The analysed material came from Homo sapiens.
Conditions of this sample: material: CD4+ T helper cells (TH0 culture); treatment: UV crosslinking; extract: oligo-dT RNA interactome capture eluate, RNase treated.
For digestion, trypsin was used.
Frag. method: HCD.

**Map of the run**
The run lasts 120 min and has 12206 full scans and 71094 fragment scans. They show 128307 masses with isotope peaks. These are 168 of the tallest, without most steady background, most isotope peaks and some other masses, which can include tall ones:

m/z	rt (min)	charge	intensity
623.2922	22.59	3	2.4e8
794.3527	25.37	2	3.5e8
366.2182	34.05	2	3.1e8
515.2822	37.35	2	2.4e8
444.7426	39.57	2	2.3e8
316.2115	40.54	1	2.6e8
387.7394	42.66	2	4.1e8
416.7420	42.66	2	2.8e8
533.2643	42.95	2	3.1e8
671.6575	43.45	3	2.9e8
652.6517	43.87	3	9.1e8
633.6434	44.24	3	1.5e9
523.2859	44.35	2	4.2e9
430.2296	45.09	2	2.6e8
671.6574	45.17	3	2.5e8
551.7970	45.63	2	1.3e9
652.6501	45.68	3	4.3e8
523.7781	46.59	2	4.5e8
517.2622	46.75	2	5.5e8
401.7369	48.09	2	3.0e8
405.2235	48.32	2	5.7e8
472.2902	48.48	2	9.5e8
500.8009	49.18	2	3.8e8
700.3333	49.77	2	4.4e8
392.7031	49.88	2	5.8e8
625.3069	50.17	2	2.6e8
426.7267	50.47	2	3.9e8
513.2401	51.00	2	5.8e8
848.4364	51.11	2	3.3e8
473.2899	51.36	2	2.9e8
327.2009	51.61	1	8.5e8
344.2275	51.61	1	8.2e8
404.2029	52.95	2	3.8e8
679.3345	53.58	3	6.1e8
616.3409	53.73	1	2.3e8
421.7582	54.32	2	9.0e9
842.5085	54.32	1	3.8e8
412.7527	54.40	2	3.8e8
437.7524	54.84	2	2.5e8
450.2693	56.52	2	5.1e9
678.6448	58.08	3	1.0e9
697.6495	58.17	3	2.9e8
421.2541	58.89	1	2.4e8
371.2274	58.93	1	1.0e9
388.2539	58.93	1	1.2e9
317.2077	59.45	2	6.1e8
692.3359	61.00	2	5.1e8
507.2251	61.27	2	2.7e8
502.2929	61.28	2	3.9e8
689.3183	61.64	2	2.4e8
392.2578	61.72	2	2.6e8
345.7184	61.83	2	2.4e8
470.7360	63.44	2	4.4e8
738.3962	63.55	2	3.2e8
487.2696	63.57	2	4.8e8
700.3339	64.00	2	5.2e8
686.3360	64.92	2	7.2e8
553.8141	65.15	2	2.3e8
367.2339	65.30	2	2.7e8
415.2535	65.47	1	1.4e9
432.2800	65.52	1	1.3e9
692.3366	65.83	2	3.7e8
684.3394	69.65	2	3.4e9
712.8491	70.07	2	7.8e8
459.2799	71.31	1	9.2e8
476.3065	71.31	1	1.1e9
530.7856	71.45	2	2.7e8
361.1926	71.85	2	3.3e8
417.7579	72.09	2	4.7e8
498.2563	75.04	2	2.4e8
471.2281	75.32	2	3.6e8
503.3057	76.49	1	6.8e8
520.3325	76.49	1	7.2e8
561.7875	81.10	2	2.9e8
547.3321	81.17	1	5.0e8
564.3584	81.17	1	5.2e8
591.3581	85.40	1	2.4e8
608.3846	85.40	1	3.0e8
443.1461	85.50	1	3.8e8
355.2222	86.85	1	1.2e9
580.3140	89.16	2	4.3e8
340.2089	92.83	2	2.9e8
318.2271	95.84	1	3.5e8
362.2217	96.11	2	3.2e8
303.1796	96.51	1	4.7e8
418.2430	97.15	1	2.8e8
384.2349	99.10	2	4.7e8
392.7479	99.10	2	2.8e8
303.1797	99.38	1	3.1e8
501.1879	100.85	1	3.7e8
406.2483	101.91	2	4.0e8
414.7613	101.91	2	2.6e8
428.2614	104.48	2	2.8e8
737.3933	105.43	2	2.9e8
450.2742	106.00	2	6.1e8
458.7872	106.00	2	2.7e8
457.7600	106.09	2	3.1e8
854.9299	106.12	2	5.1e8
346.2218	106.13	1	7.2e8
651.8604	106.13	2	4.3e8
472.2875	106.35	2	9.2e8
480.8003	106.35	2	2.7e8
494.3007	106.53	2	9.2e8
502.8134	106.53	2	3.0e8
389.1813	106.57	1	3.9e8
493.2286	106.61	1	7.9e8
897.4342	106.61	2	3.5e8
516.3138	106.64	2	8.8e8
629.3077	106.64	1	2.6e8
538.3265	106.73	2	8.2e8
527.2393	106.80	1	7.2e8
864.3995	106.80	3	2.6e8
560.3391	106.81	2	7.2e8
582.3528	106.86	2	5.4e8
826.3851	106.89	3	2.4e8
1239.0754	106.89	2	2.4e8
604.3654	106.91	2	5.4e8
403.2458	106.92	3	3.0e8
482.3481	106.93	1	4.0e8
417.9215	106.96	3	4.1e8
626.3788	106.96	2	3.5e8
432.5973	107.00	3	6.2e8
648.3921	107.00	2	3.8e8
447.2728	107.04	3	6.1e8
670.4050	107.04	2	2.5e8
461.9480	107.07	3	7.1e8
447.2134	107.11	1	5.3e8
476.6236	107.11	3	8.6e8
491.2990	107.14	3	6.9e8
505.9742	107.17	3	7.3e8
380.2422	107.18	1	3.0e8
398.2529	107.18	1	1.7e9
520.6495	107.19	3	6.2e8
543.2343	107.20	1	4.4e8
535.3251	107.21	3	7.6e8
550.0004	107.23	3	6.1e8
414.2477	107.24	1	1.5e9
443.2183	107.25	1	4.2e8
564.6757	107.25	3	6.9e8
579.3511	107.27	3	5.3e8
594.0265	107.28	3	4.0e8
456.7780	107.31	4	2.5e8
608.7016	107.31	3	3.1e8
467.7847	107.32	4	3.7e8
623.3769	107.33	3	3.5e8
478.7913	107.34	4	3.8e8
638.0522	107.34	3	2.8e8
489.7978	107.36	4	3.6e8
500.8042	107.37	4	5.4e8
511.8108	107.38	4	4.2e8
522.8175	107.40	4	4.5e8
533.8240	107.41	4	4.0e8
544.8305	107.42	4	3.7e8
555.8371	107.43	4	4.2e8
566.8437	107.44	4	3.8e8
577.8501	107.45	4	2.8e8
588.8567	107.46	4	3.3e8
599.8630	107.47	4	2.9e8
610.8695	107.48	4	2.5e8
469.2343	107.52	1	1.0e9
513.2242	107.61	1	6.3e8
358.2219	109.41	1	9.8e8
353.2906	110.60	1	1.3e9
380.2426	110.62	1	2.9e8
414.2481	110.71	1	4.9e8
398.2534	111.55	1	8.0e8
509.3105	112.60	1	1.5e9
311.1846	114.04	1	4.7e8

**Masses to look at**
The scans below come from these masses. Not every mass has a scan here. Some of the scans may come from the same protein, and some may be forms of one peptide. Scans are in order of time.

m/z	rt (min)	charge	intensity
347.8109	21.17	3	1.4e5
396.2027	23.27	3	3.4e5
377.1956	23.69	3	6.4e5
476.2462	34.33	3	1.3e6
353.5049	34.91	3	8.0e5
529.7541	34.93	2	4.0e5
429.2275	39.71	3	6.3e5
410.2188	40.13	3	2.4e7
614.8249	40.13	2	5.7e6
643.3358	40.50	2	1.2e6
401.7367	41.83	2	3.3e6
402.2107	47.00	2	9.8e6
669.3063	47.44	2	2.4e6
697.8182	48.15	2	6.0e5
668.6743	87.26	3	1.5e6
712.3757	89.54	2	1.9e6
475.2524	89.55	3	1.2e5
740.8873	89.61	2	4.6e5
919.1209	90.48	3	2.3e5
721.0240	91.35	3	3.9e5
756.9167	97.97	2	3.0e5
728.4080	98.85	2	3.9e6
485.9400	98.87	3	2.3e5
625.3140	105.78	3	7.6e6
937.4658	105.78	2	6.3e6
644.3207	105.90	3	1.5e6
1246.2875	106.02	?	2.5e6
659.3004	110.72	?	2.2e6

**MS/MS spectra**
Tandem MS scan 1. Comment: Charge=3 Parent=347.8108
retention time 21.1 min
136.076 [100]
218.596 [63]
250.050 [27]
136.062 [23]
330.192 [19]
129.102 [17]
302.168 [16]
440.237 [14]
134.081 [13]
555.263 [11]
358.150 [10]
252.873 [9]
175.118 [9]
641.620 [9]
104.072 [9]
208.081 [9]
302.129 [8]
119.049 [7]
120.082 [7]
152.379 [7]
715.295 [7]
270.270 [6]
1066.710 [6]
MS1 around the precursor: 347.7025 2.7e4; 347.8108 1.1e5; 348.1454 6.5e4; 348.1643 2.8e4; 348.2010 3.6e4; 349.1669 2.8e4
Ion assignments:
ion	m/z
y1	175.118
y3	440.237
y4	555.263
y5	715.295
y5 2+	358.150
immonium Y	136.076
Putative peptide: YYC(cam)DHQR, 98%

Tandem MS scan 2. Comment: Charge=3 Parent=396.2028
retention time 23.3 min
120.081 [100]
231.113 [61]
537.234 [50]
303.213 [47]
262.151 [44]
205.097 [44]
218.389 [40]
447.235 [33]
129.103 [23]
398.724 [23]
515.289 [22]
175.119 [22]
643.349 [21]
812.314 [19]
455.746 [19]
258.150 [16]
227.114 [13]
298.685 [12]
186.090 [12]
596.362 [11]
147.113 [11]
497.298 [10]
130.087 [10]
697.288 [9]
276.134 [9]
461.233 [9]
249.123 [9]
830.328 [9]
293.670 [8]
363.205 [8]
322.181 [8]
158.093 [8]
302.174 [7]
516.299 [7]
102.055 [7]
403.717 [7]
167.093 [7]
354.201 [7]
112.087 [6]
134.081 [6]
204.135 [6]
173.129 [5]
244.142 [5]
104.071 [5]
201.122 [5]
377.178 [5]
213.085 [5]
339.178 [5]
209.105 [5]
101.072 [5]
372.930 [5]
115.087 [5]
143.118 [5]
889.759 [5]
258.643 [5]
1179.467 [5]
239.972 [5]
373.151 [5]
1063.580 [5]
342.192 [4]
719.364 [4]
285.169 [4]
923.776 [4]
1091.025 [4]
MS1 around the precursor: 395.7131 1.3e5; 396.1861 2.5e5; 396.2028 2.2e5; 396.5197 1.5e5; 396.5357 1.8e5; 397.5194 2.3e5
Ion assignments:
ion	m/z
y1	147.113
y2	303.213
y3	497.298
y4	596.362
y4 2+	298.685
y5 2+	363.205
y6 2+	398.724
y7 2+	455.746
y1-H2O	129.103
y1-NH3	130.087
y5-H2O 2+	354.201
y7-NH3 2+	447.235
b3-H2O	373.151
a1	102.055
a2	249.123
immonium R-NH3	112.087
immonium F	120.081
Putative peptide: EFNAEVH(cam)RK, 90%

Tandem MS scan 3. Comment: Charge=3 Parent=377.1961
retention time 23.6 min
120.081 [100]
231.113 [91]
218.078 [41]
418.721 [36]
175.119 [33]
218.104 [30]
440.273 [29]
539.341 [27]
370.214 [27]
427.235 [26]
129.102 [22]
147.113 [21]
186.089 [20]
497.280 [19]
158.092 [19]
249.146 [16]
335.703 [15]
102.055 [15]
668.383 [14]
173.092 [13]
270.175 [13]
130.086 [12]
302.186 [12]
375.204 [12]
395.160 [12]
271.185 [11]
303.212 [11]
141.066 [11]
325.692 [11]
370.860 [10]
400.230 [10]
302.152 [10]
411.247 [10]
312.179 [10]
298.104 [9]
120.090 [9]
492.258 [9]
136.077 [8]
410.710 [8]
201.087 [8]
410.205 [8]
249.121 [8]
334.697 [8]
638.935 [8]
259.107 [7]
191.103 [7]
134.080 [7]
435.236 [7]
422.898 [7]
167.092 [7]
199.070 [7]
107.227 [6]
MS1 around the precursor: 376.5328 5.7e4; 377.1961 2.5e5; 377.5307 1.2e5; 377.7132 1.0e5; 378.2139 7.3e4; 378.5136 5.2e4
Compared with scan 2, the neutral mass is about 57.02 Da lighter. Shared peaks include scan 2's y1 and y2. Moved by the same mass, divided by the ion's charge: that scan's y3 to 440.273, y4 to 539.341, y4 2+ to 270.175, y5 2+ to 334.697, y6 2+ to 370.214.
Ion assignments:
ion	m/z
y1	147.113
y2	303.212
y3	440.273
y4	539.341
y4 2+	270.175
y5	668.383
y5 2+	334.697
y6 2+	370.214
y7 2+	427.235
y1-H2O	129.102
y1-NH3	130.086
y5-H2O 2+	325.692
y7-NH3 2+	418.721
y8-NH3 2+	492.258
b2-H2O	259.107
a1	102.055
a2	249.121
int NA-CO	158.092
int AE-CO	173.092
int NA	186.089
int AE	201.087
immonium F	120.081
Putative peptide: EFNAEVHRK, 99%

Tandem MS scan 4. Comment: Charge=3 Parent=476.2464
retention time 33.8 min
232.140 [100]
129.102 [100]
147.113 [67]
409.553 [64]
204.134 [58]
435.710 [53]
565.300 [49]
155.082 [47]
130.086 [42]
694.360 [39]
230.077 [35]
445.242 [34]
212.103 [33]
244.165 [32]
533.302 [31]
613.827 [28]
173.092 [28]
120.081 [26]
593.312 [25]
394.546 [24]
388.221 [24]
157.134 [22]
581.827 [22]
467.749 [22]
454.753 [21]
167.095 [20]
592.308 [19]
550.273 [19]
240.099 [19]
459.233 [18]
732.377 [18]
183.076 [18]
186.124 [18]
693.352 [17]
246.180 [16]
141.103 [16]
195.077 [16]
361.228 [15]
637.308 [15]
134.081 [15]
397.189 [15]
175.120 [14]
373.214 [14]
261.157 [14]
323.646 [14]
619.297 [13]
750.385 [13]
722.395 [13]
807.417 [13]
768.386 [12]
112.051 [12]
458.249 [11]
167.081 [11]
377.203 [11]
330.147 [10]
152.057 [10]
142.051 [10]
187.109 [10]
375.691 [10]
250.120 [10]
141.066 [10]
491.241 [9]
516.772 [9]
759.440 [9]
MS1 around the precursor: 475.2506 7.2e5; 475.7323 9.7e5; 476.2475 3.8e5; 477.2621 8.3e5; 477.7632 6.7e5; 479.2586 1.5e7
Ion assignments:
ion	m/z
y1	147.113
y2	246.180
y8 2+	516.772
y9 2+	565.300
y9 3+	377.203
y10 2+	613.827
y10 3+	409.553
y1-H2O	129.102
y1-NH3	130.086
y9-CH4SO 2+	533.302
y10-CH4SO 2+	581.827
b2-H2O	183.076
a2	173.092
Putative peptide: EAPPM(ox)EKPE(cam)VVK, 20%; or EAPPM(ox)E(cam)KPEVVK, 15%

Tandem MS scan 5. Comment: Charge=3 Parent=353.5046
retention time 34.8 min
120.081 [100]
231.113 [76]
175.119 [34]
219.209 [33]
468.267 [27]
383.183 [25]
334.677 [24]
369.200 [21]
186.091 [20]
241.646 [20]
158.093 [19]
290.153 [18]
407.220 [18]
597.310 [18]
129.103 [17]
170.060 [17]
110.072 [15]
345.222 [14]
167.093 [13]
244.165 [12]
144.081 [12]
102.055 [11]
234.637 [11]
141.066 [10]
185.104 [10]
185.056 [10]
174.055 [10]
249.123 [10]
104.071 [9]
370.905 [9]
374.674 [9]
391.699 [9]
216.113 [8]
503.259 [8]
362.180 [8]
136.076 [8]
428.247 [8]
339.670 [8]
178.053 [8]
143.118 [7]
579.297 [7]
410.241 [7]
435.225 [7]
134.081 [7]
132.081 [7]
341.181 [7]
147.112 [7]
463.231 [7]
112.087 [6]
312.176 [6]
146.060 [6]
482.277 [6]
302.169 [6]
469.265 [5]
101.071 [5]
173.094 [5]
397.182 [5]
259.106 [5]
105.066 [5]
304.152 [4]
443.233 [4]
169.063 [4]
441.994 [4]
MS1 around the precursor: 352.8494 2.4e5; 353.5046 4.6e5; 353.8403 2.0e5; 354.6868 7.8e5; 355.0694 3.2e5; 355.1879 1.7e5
Compared with scan 3, this peptide measures about 71.07 Da lighter. Shifted by that mass, divided by the ion's charge: scan 3's y3 to 369.200 (y2 here), y4 to 468.267 (y3 here), y4 2+ to 234.637 (y3 2+ here), y5 to 597.310 (y4 here), y6 2+ to 334.677 (y5 2+ here).
Ion assignments:
ion	m/z
y1	175.119
y2	369.200
y2 2+	185.104
y3	468.267
y3 2+	234.637
y4	597.310
y5 2+	334.677
y6 2+	391.699
y1-NH3	158.093
y4-H2O	579.297
y4-H2O 2+	290.153
y6-NH3 2+	383.183
b2-H2O	259.106
a1	102.055
a2	249.123
immonium H	110.072
immonium R-NH3	112.087
immonium F	120.081
Putative peptide: EFNAEVH(cam)R, 90%

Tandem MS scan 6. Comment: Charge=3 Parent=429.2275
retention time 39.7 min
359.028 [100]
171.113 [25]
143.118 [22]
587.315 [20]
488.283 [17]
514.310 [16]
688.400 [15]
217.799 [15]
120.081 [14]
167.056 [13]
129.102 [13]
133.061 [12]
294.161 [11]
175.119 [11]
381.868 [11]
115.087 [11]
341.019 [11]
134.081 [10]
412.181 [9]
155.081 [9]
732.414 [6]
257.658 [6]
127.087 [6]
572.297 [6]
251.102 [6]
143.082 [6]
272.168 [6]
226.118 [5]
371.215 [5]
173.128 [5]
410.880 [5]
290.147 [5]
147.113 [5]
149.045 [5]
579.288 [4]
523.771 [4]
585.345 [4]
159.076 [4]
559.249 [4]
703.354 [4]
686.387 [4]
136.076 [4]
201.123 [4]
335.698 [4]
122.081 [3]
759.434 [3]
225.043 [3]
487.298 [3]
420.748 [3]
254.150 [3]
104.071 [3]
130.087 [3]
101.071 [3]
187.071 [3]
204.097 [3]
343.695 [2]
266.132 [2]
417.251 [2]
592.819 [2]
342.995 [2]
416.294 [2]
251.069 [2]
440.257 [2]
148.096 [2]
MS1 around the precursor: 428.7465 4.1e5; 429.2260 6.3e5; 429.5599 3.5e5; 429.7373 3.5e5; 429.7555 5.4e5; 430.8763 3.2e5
Ion assignments:
ion	m/z
y1	175.119
y4	514.310
y4 2+	257.658
y5	585.345
y6	732.414
y9 2+	523.771
y10 2+	572.297
y10 3+	381.868
b2	143.082
a2	115.087
immonium F	120.081
Putative peptide: AAPGAE(cam)FAPNKR, 70%

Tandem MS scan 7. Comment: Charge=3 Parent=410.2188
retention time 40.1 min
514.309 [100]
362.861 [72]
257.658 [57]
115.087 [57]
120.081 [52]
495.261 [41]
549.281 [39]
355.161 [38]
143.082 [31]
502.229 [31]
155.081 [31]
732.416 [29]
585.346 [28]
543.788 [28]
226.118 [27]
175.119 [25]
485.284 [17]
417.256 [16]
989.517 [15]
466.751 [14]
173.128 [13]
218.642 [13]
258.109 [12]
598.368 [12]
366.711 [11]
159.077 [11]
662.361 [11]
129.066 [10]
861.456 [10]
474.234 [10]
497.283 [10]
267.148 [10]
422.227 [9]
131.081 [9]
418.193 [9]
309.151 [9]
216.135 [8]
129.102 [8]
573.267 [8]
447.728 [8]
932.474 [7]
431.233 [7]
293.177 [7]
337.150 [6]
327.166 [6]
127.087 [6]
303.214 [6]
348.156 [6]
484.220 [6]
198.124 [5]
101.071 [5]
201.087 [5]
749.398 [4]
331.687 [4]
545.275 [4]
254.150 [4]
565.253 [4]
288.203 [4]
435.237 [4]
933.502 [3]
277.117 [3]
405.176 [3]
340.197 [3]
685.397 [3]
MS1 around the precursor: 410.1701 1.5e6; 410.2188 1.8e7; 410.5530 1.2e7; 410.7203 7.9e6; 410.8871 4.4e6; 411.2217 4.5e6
Ion assignments:
ion	m/z
y1	175.119
y2	303.214
y3	417.256
y4	514.309
y4 2+	257.658
y5	585.346
y5 2+	293.177
y6	732.416
y6 2+	366.711
y7	861.456
y7 2+	431.233
y8 2+	466.751
y9	989.517
y9 2+	495.261
y10 2+	543.788
y10 3+	362.861
b2	143.082
y4-NH3	497.283
y7-H2O 2+	422.227
a2	115.087
int GA-CO	101.071
int PG-CO	127.087
int GA	129.066
int PG	155.081
int AE	201.087
int APG	226.118
int GAE	258.109
int EF	277.117
int PNK	340.197
int AEF	348.156
int PGAE	355.161
int GAEF	405.176
int PGAEF	502.229
int PGAEFA	573.267
immonium F	120.081
Putative peptide: AAPGAEFAPNKR, 99%

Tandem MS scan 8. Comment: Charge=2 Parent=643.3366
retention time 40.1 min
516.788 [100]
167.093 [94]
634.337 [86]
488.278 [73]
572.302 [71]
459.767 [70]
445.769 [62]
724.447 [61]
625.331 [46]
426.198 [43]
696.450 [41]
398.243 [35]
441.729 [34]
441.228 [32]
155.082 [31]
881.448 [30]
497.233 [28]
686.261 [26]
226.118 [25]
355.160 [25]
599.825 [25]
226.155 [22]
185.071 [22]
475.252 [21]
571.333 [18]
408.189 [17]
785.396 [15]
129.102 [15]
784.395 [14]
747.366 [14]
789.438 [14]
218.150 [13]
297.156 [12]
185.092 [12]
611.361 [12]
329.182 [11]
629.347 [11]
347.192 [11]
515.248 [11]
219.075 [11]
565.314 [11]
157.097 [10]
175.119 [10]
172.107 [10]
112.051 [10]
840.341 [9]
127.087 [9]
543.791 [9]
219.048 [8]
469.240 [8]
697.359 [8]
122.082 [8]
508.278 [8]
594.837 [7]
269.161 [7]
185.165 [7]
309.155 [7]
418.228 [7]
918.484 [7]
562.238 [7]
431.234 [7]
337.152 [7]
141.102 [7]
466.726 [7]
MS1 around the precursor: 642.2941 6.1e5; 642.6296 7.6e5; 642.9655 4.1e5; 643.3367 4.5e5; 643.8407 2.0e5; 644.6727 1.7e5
Against scan 7, this peptide measures about 57.02 Da heavier. Shared peaks include scan 7's y1. Shifted by that mass, divided by the ion's charge: that scan's y4 to 571.333, y6 to 789.438, y7 to 918.484, y10 2+ to 572.302.
Ion assignments:
ion	m/z
y1	175.119
y4	571.333
y6	789.438
y7	918.484
y10 2+	572.302
b4	297.156
b6	497.233
y5-NH3	625.331
a4	269.161
a6	469.240
prec-H2O 2+	634.337
Putative peptide: AAPGAEFAPNK(cam)R, 65%

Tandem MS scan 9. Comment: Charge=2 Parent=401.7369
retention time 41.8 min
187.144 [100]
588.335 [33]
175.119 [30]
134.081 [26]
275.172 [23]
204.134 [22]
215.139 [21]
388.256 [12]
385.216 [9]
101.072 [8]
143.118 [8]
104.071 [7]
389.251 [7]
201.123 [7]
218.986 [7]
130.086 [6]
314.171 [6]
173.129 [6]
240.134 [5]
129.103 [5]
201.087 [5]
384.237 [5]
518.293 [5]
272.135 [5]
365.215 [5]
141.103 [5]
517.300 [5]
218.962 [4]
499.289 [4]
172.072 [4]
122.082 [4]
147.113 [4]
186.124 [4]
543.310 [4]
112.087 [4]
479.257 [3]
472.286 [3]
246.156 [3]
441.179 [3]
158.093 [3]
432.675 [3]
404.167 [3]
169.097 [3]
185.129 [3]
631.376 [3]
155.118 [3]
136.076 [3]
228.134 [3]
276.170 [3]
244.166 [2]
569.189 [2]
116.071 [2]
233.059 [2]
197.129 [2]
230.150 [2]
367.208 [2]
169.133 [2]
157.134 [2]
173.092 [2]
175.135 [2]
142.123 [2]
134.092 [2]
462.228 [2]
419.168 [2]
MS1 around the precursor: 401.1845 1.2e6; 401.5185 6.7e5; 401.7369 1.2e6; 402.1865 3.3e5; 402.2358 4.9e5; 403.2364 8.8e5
Ion assignments: none
Putative peptide: not identified

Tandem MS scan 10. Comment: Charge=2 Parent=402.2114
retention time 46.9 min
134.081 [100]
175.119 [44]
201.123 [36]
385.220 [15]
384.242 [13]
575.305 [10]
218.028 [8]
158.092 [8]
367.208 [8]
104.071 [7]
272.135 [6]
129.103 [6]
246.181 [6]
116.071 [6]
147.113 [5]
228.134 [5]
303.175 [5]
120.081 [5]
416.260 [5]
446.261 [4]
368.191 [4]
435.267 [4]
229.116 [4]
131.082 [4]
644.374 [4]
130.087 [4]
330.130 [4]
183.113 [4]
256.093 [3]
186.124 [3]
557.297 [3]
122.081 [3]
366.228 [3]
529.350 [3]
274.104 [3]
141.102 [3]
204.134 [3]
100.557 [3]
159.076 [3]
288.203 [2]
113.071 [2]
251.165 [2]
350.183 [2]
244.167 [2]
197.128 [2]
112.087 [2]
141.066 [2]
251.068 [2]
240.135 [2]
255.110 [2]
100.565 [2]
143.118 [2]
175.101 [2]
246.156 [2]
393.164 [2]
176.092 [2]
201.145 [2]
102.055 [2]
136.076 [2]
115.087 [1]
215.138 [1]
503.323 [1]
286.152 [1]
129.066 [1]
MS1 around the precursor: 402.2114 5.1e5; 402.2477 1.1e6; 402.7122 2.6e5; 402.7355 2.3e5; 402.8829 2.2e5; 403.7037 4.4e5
Ion assignments:
ion	m/z
y1	147.113
y2	246.181
y4	446.261
y5	575.305
b2	229.116
y1-H2O	129.103
y1-NH3	130.087
y5-H2O	557.297
a2	201.123
immonium E	102.055
Putative peptide: DLEAEVK, 90%

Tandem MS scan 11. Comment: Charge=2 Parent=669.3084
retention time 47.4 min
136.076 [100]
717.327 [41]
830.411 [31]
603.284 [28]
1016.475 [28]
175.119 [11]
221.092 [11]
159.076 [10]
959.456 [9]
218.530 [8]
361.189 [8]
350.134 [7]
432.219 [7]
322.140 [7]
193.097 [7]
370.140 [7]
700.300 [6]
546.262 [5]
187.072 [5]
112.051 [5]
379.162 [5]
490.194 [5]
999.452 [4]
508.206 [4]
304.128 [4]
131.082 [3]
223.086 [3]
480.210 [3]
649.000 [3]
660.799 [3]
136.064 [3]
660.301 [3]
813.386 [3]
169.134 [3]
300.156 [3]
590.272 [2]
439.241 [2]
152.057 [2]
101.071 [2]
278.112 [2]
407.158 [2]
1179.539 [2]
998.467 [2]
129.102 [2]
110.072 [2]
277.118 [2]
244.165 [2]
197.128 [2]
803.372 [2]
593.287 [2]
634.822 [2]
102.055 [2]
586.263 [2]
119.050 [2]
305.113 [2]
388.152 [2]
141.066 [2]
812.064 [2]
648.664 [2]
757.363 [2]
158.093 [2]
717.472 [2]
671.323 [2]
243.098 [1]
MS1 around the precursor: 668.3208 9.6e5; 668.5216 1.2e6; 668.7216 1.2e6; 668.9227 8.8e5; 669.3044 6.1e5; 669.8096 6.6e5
Ion assignments:
ion	m/z
y1	175.119
y4	432.219
y5	546.262
y6	603.284
y7	717.327
y8	830.411
y9	959.456
y10	1016.475
y11	1179.539
y11 2+	590.272
b2	159.076
b3	322.140
b4	379.162
b5	508.206
y1-NH3	158.093
y6-NH3	586.263
y7-NH3	700.300
y8-NH3	813.386
y10-H2O	998.467
y10-NH3	999.452
b2-H2O	141.066
b3-H2O	304.128
b5-H2O	490.194
a2	131.082
a5	480.210
prec-H2O 2+	660.301
prec-NH3 2+	660.799
int GE	187.072
int GY-CO	193.097
int GY	221.092
int GYG	278.112
int GEL	300.156
int YGE	350.134
int GYGE	407.158
immonium E	102.055
immonium Y	136.076
Putative peptide: TGYGELNGNAGER, 99%

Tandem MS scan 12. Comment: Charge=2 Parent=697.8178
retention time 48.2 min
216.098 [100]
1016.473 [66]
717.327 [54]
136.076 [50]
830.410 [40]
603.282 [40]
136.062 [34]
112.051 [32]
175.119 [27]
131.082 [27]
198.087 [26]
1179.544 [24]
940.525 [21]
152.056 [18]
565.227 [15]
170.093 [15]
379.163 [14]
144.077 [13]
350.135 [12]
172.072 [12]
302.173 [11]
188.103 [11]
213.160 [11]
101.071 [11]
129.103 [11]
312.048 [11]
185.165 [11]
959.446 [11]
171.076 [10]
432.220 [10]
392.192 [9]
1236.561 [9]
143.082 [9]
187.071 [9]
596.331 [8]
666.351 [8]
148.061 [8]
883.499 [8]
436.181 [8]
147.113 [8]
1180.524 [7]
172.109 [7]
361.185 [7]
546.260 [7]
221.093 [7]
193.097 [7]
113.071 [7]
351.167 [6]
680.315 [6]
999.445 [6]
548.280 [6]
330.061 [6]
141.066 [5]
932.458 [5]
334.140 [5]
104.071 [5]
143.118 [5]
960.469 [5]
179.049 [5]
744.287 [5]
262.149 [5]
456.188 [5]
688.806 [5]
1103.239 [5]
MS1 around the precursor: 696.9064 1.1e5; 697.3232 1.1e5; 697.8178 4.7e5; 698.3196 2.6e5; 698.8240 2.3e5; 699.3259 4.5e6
Against scan 11, this peptide measures about 57.02 Da heavier. Shared peaks include scan 11's y4, y5, y6, y7, y8, y9, y10 and y11. Moved by the same mass: scan 11's b2 to 216.098, b3 to 379.163, b4 to 436.181, b5 to 565.227.
Ion assignments:
ion	m/z
y1	175.119
y3	361.185
y4	432.220
y5	546.260
y6	603.282
y7	717.327
y8	830.410
y9	959.446
y10	1016.473
y11	1179.544
y12	1236.561
b2	216.098
b3	379.163
b4	436.181
b5	565.227
y10-NH3	999.445
b2-H2O	198.087
a1	131.082
a2	188.103
a3	351.167
prec-H2O 2+	688.806
int NG-CO	144.077
int NG	172.072
int GE	187.071
int GY-CO	193.097
int GY	221.093
int YGE	350.135
immonium Y	136.076
Putative peptide: (cam)-TGYGELNGNAGER, 90%

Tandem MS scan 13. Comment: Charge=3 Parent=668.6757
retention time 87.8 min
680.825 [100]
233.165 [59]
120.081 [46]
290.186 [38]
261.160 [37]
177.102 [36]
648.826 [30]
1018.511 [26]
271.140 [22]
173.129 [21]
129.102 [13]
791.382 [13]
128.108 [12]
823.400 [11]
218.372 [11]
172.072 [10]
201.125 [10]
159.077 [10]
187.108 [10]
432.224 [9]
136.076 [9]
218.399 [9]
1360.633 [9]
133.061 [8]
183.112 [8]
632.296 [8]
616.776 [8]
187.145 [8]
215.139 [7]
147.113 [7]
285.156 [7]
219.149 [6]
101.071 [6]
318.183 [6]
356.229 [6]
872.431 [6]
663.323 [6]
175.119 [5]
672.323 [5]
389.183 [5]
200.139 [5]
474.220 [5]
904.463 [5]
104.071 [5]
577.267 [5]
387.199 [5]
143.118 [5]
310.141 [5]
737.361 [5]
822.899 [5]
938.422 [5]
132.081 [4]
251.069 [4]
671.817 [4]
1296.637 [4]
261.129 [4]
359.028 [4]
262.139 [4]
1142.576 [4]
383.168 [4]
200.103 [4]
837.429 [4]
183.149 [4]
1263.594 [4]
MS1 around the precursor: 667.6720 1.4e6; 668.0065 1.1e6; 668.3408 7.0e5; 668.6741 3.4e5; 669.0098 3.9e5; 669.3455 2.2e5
Ion assignments:
ion	m/z
y1	147.113
y7	938.422
y10	1263.594
y10 2+	632.296
y11	1360.633
y11 2+	680.825
y12 2+	737.361
y14 2+	822.899
y15 2+	872.431
b2	261.160
y1-H2O	129.102
y11-CH4SO	1296.637
y11-CH4SO 2+	648.826
y11-H2O 2+	671.817
a2	233.165
int VGN	271.140
int GNL	285.156
int PPD	310.141
immonium F	120.081
y11-H2O 2+ isotope	672.323
Putative peptide: LFVGNLPPDITEEEM(ox)RK, 40%

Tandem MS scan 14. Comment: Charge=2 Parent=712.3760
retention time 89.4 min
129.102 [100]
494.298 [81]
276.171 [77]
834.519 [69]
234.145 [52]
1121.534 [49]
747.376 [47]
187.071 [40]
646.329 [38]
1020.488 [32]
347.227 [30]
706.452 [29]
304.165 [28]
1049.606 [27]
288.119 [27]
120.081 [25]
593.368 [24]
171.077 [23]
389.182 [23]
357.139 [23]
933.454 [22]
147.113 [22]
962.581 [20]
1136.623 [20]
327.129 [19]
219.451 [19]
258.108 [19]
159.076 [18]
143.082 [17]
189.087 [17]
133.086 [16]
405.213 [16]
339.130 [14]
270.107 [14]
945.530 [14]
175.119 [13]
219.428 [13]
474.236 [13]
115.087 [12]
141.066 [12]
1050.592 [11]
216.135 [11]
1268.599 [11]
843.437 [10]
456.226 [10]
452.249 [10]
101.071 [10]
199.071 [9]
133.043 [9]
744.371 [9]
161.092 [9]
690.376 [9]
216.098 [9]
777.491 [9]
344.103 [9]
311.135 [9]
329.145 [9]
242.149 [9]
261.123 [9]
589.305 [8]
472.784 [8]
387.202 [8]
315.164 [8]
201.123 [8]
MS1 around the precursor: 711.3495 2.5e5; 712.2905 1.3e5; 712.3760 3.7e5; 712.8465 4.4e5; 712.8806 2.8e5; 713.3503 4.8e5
Ion assignments:
ion	m/z
y1	147.113
y2	234.145
y3	347.227
y4	494.298
y5	593.368
y6	706.452
y7	777.491
y8	834.519
y9	962.581
y10	1049.606
y11	1136.623
b2	187.071
b3	288.119
y1-H2O	129.102
y2-H2O	216.135
y9-NH3	945.530
y9-H2O 2+	472.784
b3-H2O	270.107
b4-H2O	357.139
a2	159.076
int TS-CO	161.092
int TS-H2O	171.077
int TS	189.087
int LS	201.123
int SQ	216.098
int GAL	242.149
immonium Q	101.071
immonium F	120.081
Putative peptide: ADTSSQGALVFLSK, 99%

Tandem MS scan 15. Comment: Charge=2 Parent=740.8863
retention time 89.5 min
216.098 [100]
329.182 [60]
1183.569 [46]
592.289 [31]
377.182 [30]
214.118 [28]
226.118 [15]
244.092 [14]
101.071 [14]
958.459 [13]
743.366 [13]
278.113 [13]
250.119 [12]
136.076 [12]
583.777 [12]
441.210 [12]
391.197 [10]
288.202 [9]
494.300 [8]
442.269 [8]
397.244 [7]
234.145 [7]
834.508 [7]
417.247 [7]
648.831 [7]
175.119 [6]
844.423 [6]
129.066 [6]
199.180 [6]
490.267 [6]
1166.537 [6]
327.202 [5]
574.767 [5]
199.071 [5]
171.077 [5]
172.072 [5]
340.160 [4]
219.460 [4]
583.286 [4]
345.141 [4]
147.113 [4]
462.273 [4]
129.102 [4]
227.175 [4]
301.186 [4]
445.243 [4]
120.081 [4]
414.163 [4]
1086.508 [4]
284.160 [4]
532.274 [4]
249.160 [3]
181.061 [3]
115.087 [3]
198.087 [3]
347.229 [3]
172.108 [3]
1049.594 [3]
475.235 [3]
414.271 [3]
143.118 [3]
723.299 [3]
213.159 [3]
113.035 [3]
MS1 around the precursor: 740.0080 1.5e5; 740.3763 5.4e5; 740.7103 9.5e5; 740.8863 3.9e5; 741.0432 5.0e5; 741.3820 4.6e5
Relative to scan 14, this peptide measures about 57.02 Da heavier. Shared peaks include scan 14's y1, y2, y3, y4, y8 and y10. Shifted by that mass: that scan's b2 to 244.092, b3 to 345.141.
Ion assignments:
ion	m/z
y1	147.113
y2	234.145
y3	347.229
y4	494.300
y8	834.508
y10	1049.594
b1	129.066
b2	244.092
b3	345.141
y1-H2O	129.102
b4-H2O	414.163
a1	101.071
a2	216.098
immonium F	120.081
Putative peptide: (cam)-ADTSSQGALVFLSK, 70%

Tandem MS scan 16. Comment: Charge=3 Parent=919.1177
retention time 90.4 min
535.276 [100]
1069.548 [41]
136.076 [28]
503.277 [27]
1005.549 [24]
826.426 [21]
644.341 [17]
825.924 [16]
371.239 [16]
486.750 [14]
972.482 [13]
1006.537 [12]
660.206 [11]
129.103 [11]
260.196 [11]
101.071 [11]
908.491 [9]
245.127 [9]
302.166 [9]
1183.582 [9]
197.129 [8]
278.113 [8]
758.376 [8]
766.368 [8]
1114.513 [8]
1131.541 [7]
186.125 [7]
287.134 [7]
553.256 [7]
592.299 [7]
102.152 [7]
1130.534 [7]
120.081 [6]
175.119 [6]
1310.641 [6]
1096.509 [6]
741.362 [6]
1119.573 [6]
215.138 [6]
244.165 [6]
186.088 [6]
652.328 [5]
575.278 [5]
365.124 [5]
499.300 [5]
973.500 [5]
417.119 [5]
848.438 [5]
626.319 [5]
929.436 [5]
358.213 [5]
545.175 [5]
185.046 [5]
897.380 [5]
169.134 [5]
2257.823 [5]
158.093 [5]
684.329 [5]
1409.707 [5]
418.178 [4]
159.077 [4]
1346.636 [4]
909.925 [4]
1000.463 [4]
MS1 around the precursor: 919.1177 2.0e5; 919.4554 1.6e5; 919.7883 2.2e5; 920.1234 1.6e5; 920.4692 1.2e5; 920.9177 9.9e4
Ion assignments:
ion	m/z
y1	175.119
y3	371.239
y3 2+	186.125
y4	499.300
y8	972.482
y8 2+	486.750
y9	1069.548
y9 2+	535.276
y10	1183.582
y10 2+	592.299
y11	1346.636
b2	159.077
b3	287.134
b6	644.341
b7	758.376
b11	1114.513
b13	1310.641
b14	1409.707
y1-NH3	158.093
y8-CH4SO	908.491
y9-CH4SO	1005.549
y9-CH4SO 2+	503.277
b6-H2O	626.319
b7-NH3	741.362
b11-H2O	1096.509
int PV-CO	169.134
int GQ	186.088
int PV	197.129
int PF	245.127
int YN	278.113
int PFI	358.213
immonium Q	101.071
immonium F	120.081
immonium Y	136.076
Putative peptide: TGQPFINPDGSPVVYNPPM(ox)TQQPVR, 99%

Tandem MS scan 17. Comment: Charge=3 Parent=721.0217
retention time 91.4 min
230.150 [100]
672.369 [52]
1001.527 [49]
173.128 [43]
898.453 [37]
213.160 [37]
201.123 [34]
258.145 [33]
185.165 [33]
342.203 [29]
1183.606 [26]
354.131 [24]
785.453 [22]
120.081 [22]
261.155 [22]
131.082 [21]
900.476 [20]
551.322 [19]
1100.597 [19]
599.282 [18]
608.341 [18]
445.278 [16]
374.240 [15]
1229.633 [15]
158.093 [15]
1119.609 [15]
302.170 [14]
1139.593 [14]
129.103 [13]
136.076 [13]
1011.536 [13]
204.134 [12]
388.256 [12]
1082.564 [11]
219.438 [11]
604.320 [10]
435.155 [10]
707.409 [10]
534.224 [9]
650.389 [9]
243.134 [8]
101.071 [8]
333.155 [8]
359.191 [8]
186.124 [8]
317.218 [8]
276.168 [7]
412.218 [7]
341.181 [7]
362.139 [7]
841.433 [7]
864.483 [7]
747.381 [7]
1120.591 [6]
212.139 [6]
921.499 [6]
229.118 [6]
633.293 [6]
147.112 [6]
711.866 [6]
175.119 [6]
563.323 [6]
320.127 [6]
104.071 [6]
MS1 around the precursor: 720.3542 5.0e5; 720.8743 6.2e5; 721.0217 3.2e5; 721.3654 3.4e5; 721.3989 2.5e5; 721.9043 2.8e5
Ion assignments:
ion	m/z
y1	175.119
y5	604.320
y8	841.433
y9	898.453
y10	1011.536
y11	1082.564
y12	1139.593
b3	333.155
y1-NH3	158.093
y8-H2O 2+	412.218
immonium Q	101.071
immonium F	120.081
Putative peptide: FGQAATM(ox)EGIGAIGGT(-h2o)PPAFNR, 40%

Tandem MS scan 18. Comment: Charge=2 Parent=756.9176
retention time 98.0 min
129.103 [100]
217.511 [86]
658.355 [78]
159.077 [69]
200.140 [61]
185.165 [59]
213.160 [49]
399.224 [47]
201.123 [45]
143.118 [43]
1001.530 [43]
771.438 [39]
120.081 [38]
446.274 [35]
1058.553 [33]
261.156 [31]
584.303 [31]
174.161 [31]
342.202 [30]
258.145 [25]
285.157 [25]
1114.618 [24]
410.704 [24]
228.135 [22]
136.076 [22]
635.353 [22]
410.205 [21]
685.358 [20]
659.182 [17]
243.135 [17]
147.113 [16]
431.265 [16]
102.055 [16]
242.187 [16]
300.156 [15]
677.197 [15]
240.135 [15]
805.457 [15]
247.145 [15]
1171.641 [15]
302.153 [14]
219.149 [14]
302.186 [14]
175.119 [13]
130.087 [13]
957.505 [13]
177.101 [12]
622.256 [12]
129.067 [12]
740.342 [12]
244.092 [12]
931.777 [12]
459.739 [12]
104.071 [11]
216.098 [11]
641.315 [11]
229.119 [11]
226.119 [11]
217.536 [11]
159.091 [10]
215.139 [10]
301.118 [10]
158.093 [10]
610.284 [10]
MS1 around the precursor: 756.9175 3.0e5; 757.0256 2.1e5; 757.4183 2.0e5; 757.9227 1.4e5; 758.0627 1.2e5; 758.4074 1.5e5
Ion assignments:
ion	m/z
y1	175.119
y4	446.274
y6	658.355
y7	771.438
y8	957.505
y9	1058.553
y10	1171.641
b2	213.160
b3	342.202
y1-NH3	158.093
a2	185.165
immonium E	102.055
Putative peptide: VLEITE(cam)LPDGITR, 50%; or VLE(cam)ITELPDGITR, 20%

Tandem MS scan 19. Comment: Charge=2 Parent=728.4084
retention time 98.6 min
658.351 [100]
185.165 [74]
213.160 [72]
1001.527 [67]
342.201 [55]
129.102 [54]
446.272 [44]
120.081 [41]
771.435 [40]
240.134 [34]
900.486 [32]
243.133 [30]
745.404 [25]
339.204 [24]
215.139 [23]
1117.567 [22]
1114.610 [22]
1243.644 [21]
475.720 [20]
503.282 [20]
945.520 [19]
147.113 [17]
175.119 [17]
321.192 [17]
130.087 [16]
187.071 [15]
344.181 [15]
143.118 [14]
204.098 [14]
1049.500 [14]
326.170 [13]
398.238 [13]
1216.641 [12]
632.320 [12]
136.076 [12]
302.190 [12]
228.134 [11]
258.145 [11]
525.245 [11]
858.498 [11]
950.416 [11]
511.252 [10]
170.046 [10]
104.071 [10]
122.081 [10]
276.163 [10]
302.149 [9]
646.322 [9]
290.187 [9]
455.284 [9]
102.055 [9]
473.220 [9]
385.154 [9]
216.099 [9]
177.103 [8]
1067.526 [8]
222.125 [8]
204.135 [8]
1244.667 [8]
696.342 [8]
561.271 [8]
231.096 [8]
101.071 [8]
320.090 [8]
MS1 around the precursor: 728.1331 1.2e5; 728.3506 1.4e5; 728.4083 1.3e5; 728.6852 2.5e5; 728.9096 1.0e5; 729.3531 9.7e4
Ion assignments:
ion	m/z
y1	175.119
y2	276.163
y4	446.272
y6	658.351
y7	771.435
y8	900.486
y9	1001.527
y10	1114.610
y11	1243.644
b2	213.160
b3	342.201
b4	455.284
a2	185.165
int IT	215.139
int TE	231.096
int LE	243.133
int LPD	326.170
int EIT	344.181
int EITE	473.220
immonium E	102.055
Putative peptide: VLEITELPDGITR, 99%

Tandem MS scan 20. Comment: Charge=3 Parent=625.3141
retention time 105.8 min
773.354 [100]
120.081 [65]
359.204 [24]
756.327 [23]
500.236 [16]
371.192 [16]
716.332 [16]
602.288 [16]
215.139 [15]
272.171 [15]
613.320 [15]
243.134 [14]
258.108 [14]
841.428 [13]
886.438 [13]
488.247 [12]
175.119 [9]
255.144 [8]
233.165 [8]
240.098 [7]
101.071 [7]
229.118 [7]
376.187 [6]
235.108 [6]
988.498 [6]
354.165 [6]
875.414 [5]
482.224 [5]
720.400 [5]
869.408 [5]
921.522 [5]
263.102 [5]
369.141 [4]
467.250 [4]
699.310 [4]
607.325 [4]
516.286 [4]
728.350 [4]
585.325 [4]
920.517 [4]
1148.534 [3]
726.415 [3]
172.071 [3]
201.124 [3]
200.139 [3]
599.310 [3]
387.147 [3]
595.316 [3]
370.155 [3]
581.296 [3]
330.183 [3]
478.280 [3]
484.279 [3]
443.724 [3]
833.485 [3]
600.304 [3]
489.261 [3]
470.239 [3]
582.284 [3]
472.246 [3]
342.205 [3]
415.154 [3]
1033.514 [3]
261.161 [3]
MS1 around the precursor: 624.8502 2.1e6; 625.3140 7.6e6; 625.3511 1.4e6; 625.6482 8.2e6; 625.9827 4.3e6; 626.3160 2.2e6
Ion assignments:
ion	m/z
y1	175.119
y2	272.171
y3	359.204
y4	488.247
y5	602.288
y6	716.332
y7	773.354
y8	886.438
y8 2+	443.724
y9	1033.514
y10	1148.534
b2	243.134
b3	371.192
b4	500.236
b5	613.320
b7	841.428
b8	988.498
y2-NH3	255.144
y4-H2O	470.239
y6-NH3	699.310
y7-NH3	756.327
y8-NH3	869.408
b3-NH3	354.165
b4-H2O	482.224
a2	215.139
a5	585.325
int GN	172.071
int LD-CO	201.124
int LD	229.118
int FI-CO	233.165
int DF-CO	235.108
int EQ-H2O	240.098
int EQ	258.108
int FI	261.161
int DF	263.102
int ILD	342.205
int LDF	376.187
int QEIL	484.279
immonium Q	101.071
immonium F	120.081
Putative peptide: LEQEILDFIGNNESPR, 99%

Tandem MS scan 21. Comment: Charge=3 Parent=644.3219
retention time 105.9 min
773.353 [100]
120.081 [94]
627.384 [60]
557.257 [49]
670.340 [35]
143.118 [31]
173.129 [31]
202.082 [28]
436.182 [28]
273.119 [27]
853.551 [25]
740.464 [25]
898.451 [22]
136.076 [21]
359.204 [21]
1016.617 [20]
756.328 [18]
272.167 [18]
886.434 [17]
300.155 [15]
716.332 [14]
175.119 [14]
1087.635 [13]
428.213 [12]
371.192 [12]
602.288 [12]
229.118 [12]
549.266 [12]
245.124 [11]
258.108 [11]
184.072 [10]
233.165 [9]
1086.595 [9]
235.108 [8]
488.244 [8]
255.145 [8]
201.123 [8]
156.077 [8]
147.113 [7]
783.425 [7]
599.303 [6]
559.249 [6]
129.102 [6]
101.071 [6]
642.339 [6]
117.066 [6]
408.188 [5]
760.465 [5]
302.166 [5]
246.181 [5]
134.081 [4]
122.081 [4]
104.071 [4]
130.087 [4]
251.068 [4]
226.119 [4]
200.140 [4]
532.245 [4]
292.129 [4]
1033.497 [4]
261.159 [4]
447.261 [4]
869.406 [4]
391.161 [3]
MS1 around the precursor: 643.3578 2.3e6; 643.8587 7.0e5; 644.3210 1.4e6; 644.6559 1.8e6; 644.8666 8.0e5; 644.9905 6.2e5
Relative to scan 20, the neutral mass is about 57.02 Da heavier. The peaks in common include that scan's y1, y3, y4, y5, y6, y7, y8 and y9. Moved by the same mass: scan 20's b2 to 300.155, b3 to 428.213, b4 to 557.257, b5 to 670.340, b7 to 898.451.
Ion assignments:
ion	m/z
y1	175.119
y3	359.204
y4	488.244
y5	602.288
y6	716.332
y7	773.353
y8	886.434
y9	1033.497
b2	300.155
b3	428.213
b4	557.257
b5	670.340
b6	783.425
b7	898.451
y2-NH3	255.145
y7-NH3	756.328
y8-NH3	869.406
a1	143.118
int LD-CO	201.123
int LD	229.118
int FI-CO	233.165
int EQ	258.108
int FI	261.159
int QEI	371.192
immonium Q	101.071
immonium F	120.081
Putative peptide: (cam)-LEQEILDFIGNNESPR, 70%; or LE(cam)QEILDFIGNNESPR, 5%

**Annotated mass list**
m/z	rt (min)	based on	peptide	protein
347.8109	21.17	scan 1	YYC(cam)DHQR	R3HDM1
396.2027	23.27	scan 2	EFNAEVH(cam)RK	RPL5
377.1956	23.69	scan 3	EFNAEVHRK	RPL5
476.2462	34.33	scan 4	EAPPM(ox)EKPE(cam)VVK (only a guess)	RPS15, if the peptide is right
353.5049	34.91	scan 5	EFNAEVH(cam)R	RPL5
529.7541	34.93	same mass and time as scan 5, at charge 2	EFNAEVH(cam)R	RPL5
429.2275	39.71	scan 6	AAPGAE(cam)FAPNKR (uncertain)	NONO, if the peptide is right
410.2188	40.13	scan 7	AAPGAEFAPNKR	NONO
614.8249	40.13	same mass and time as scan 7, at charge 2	AAPGAEFAPNKR	NONO
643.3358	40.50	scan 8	AAPGAEFAPNK(cam)R (uncertain)	NONO, if the peptide is right
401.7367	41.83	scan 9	no label	-
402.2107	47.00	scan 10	DLEAEVK	R3HDM1
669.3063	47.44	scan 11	TGYGELNGNAGER	NUFIP2
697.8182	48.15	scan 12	(cam)-TGYGELNGNAGER	NUFIP2
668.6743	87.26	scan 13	LFVGNLPPDITEEEM(ox)RK (only a guess)	NONO, if the peptide is right
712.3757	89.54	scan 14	ADTSSQGALVFLSK	NUFIP2
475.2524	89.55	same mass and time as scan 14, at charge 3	ADTSSQGALVFLSK	NUFIP2
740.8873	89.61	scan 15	(cam)-ADTSSQGALVFLSK (uncertain)	NUFIP2, if the peptide is right
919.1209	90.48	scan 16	TGQPFINPDGSPVVYNPPM(ox)TQQPVR	R3HDM1
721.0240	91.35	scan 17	FGQAATM(ox)EGIGAIGGT(-h2o)PPAFNR (only a guess)	NONO, if the peptide is right
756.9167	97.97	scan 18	VLEITE(cam)LPDGITR (uncertain)	R3HDM1, if the peptide is right
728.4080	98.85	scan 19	VLEITELPDGITR	R3HDM1
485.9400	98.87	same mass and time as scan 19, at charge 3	VLEITELPDGITR	R3HDM1
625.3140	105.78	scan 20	LEQEILDFIGNNESPR	R3HDM1
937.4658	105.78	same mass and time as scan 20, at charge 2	LEQEILDFIGNNESPR	R3HDM1
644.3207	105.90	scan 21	(cam)-LEQEILDFIGNNESPR (uncertain)	R3HDM1, if the peptide is right
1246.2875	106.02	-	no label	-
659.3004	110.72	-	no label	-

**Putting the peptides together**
- Scans 1, 10, 16, 19 and 20: 5 peptides of R3H domain-containing protein 1 (R3HDM1, Q15032). These scans cover residues 18-24, 174-189, 491-515, 856-862 and 986-998 of its 1099 residues. Scans 18 and 21 may belong here too.
- Scans 2, 3 and 5: 2 peptides of Large ribosomal subunit protein uL18 (RPL5, P46777). These scans cover residues 189-197 of its 297 residues.
- Scans 11, 12 and 14: 2 peptides of FMR1-interacting protein NUFIP2 (NUFIP2, Q7Z417). These scans cover residues 92-104 and 604-617 of its 695 residues. Scan 15 may belong here too.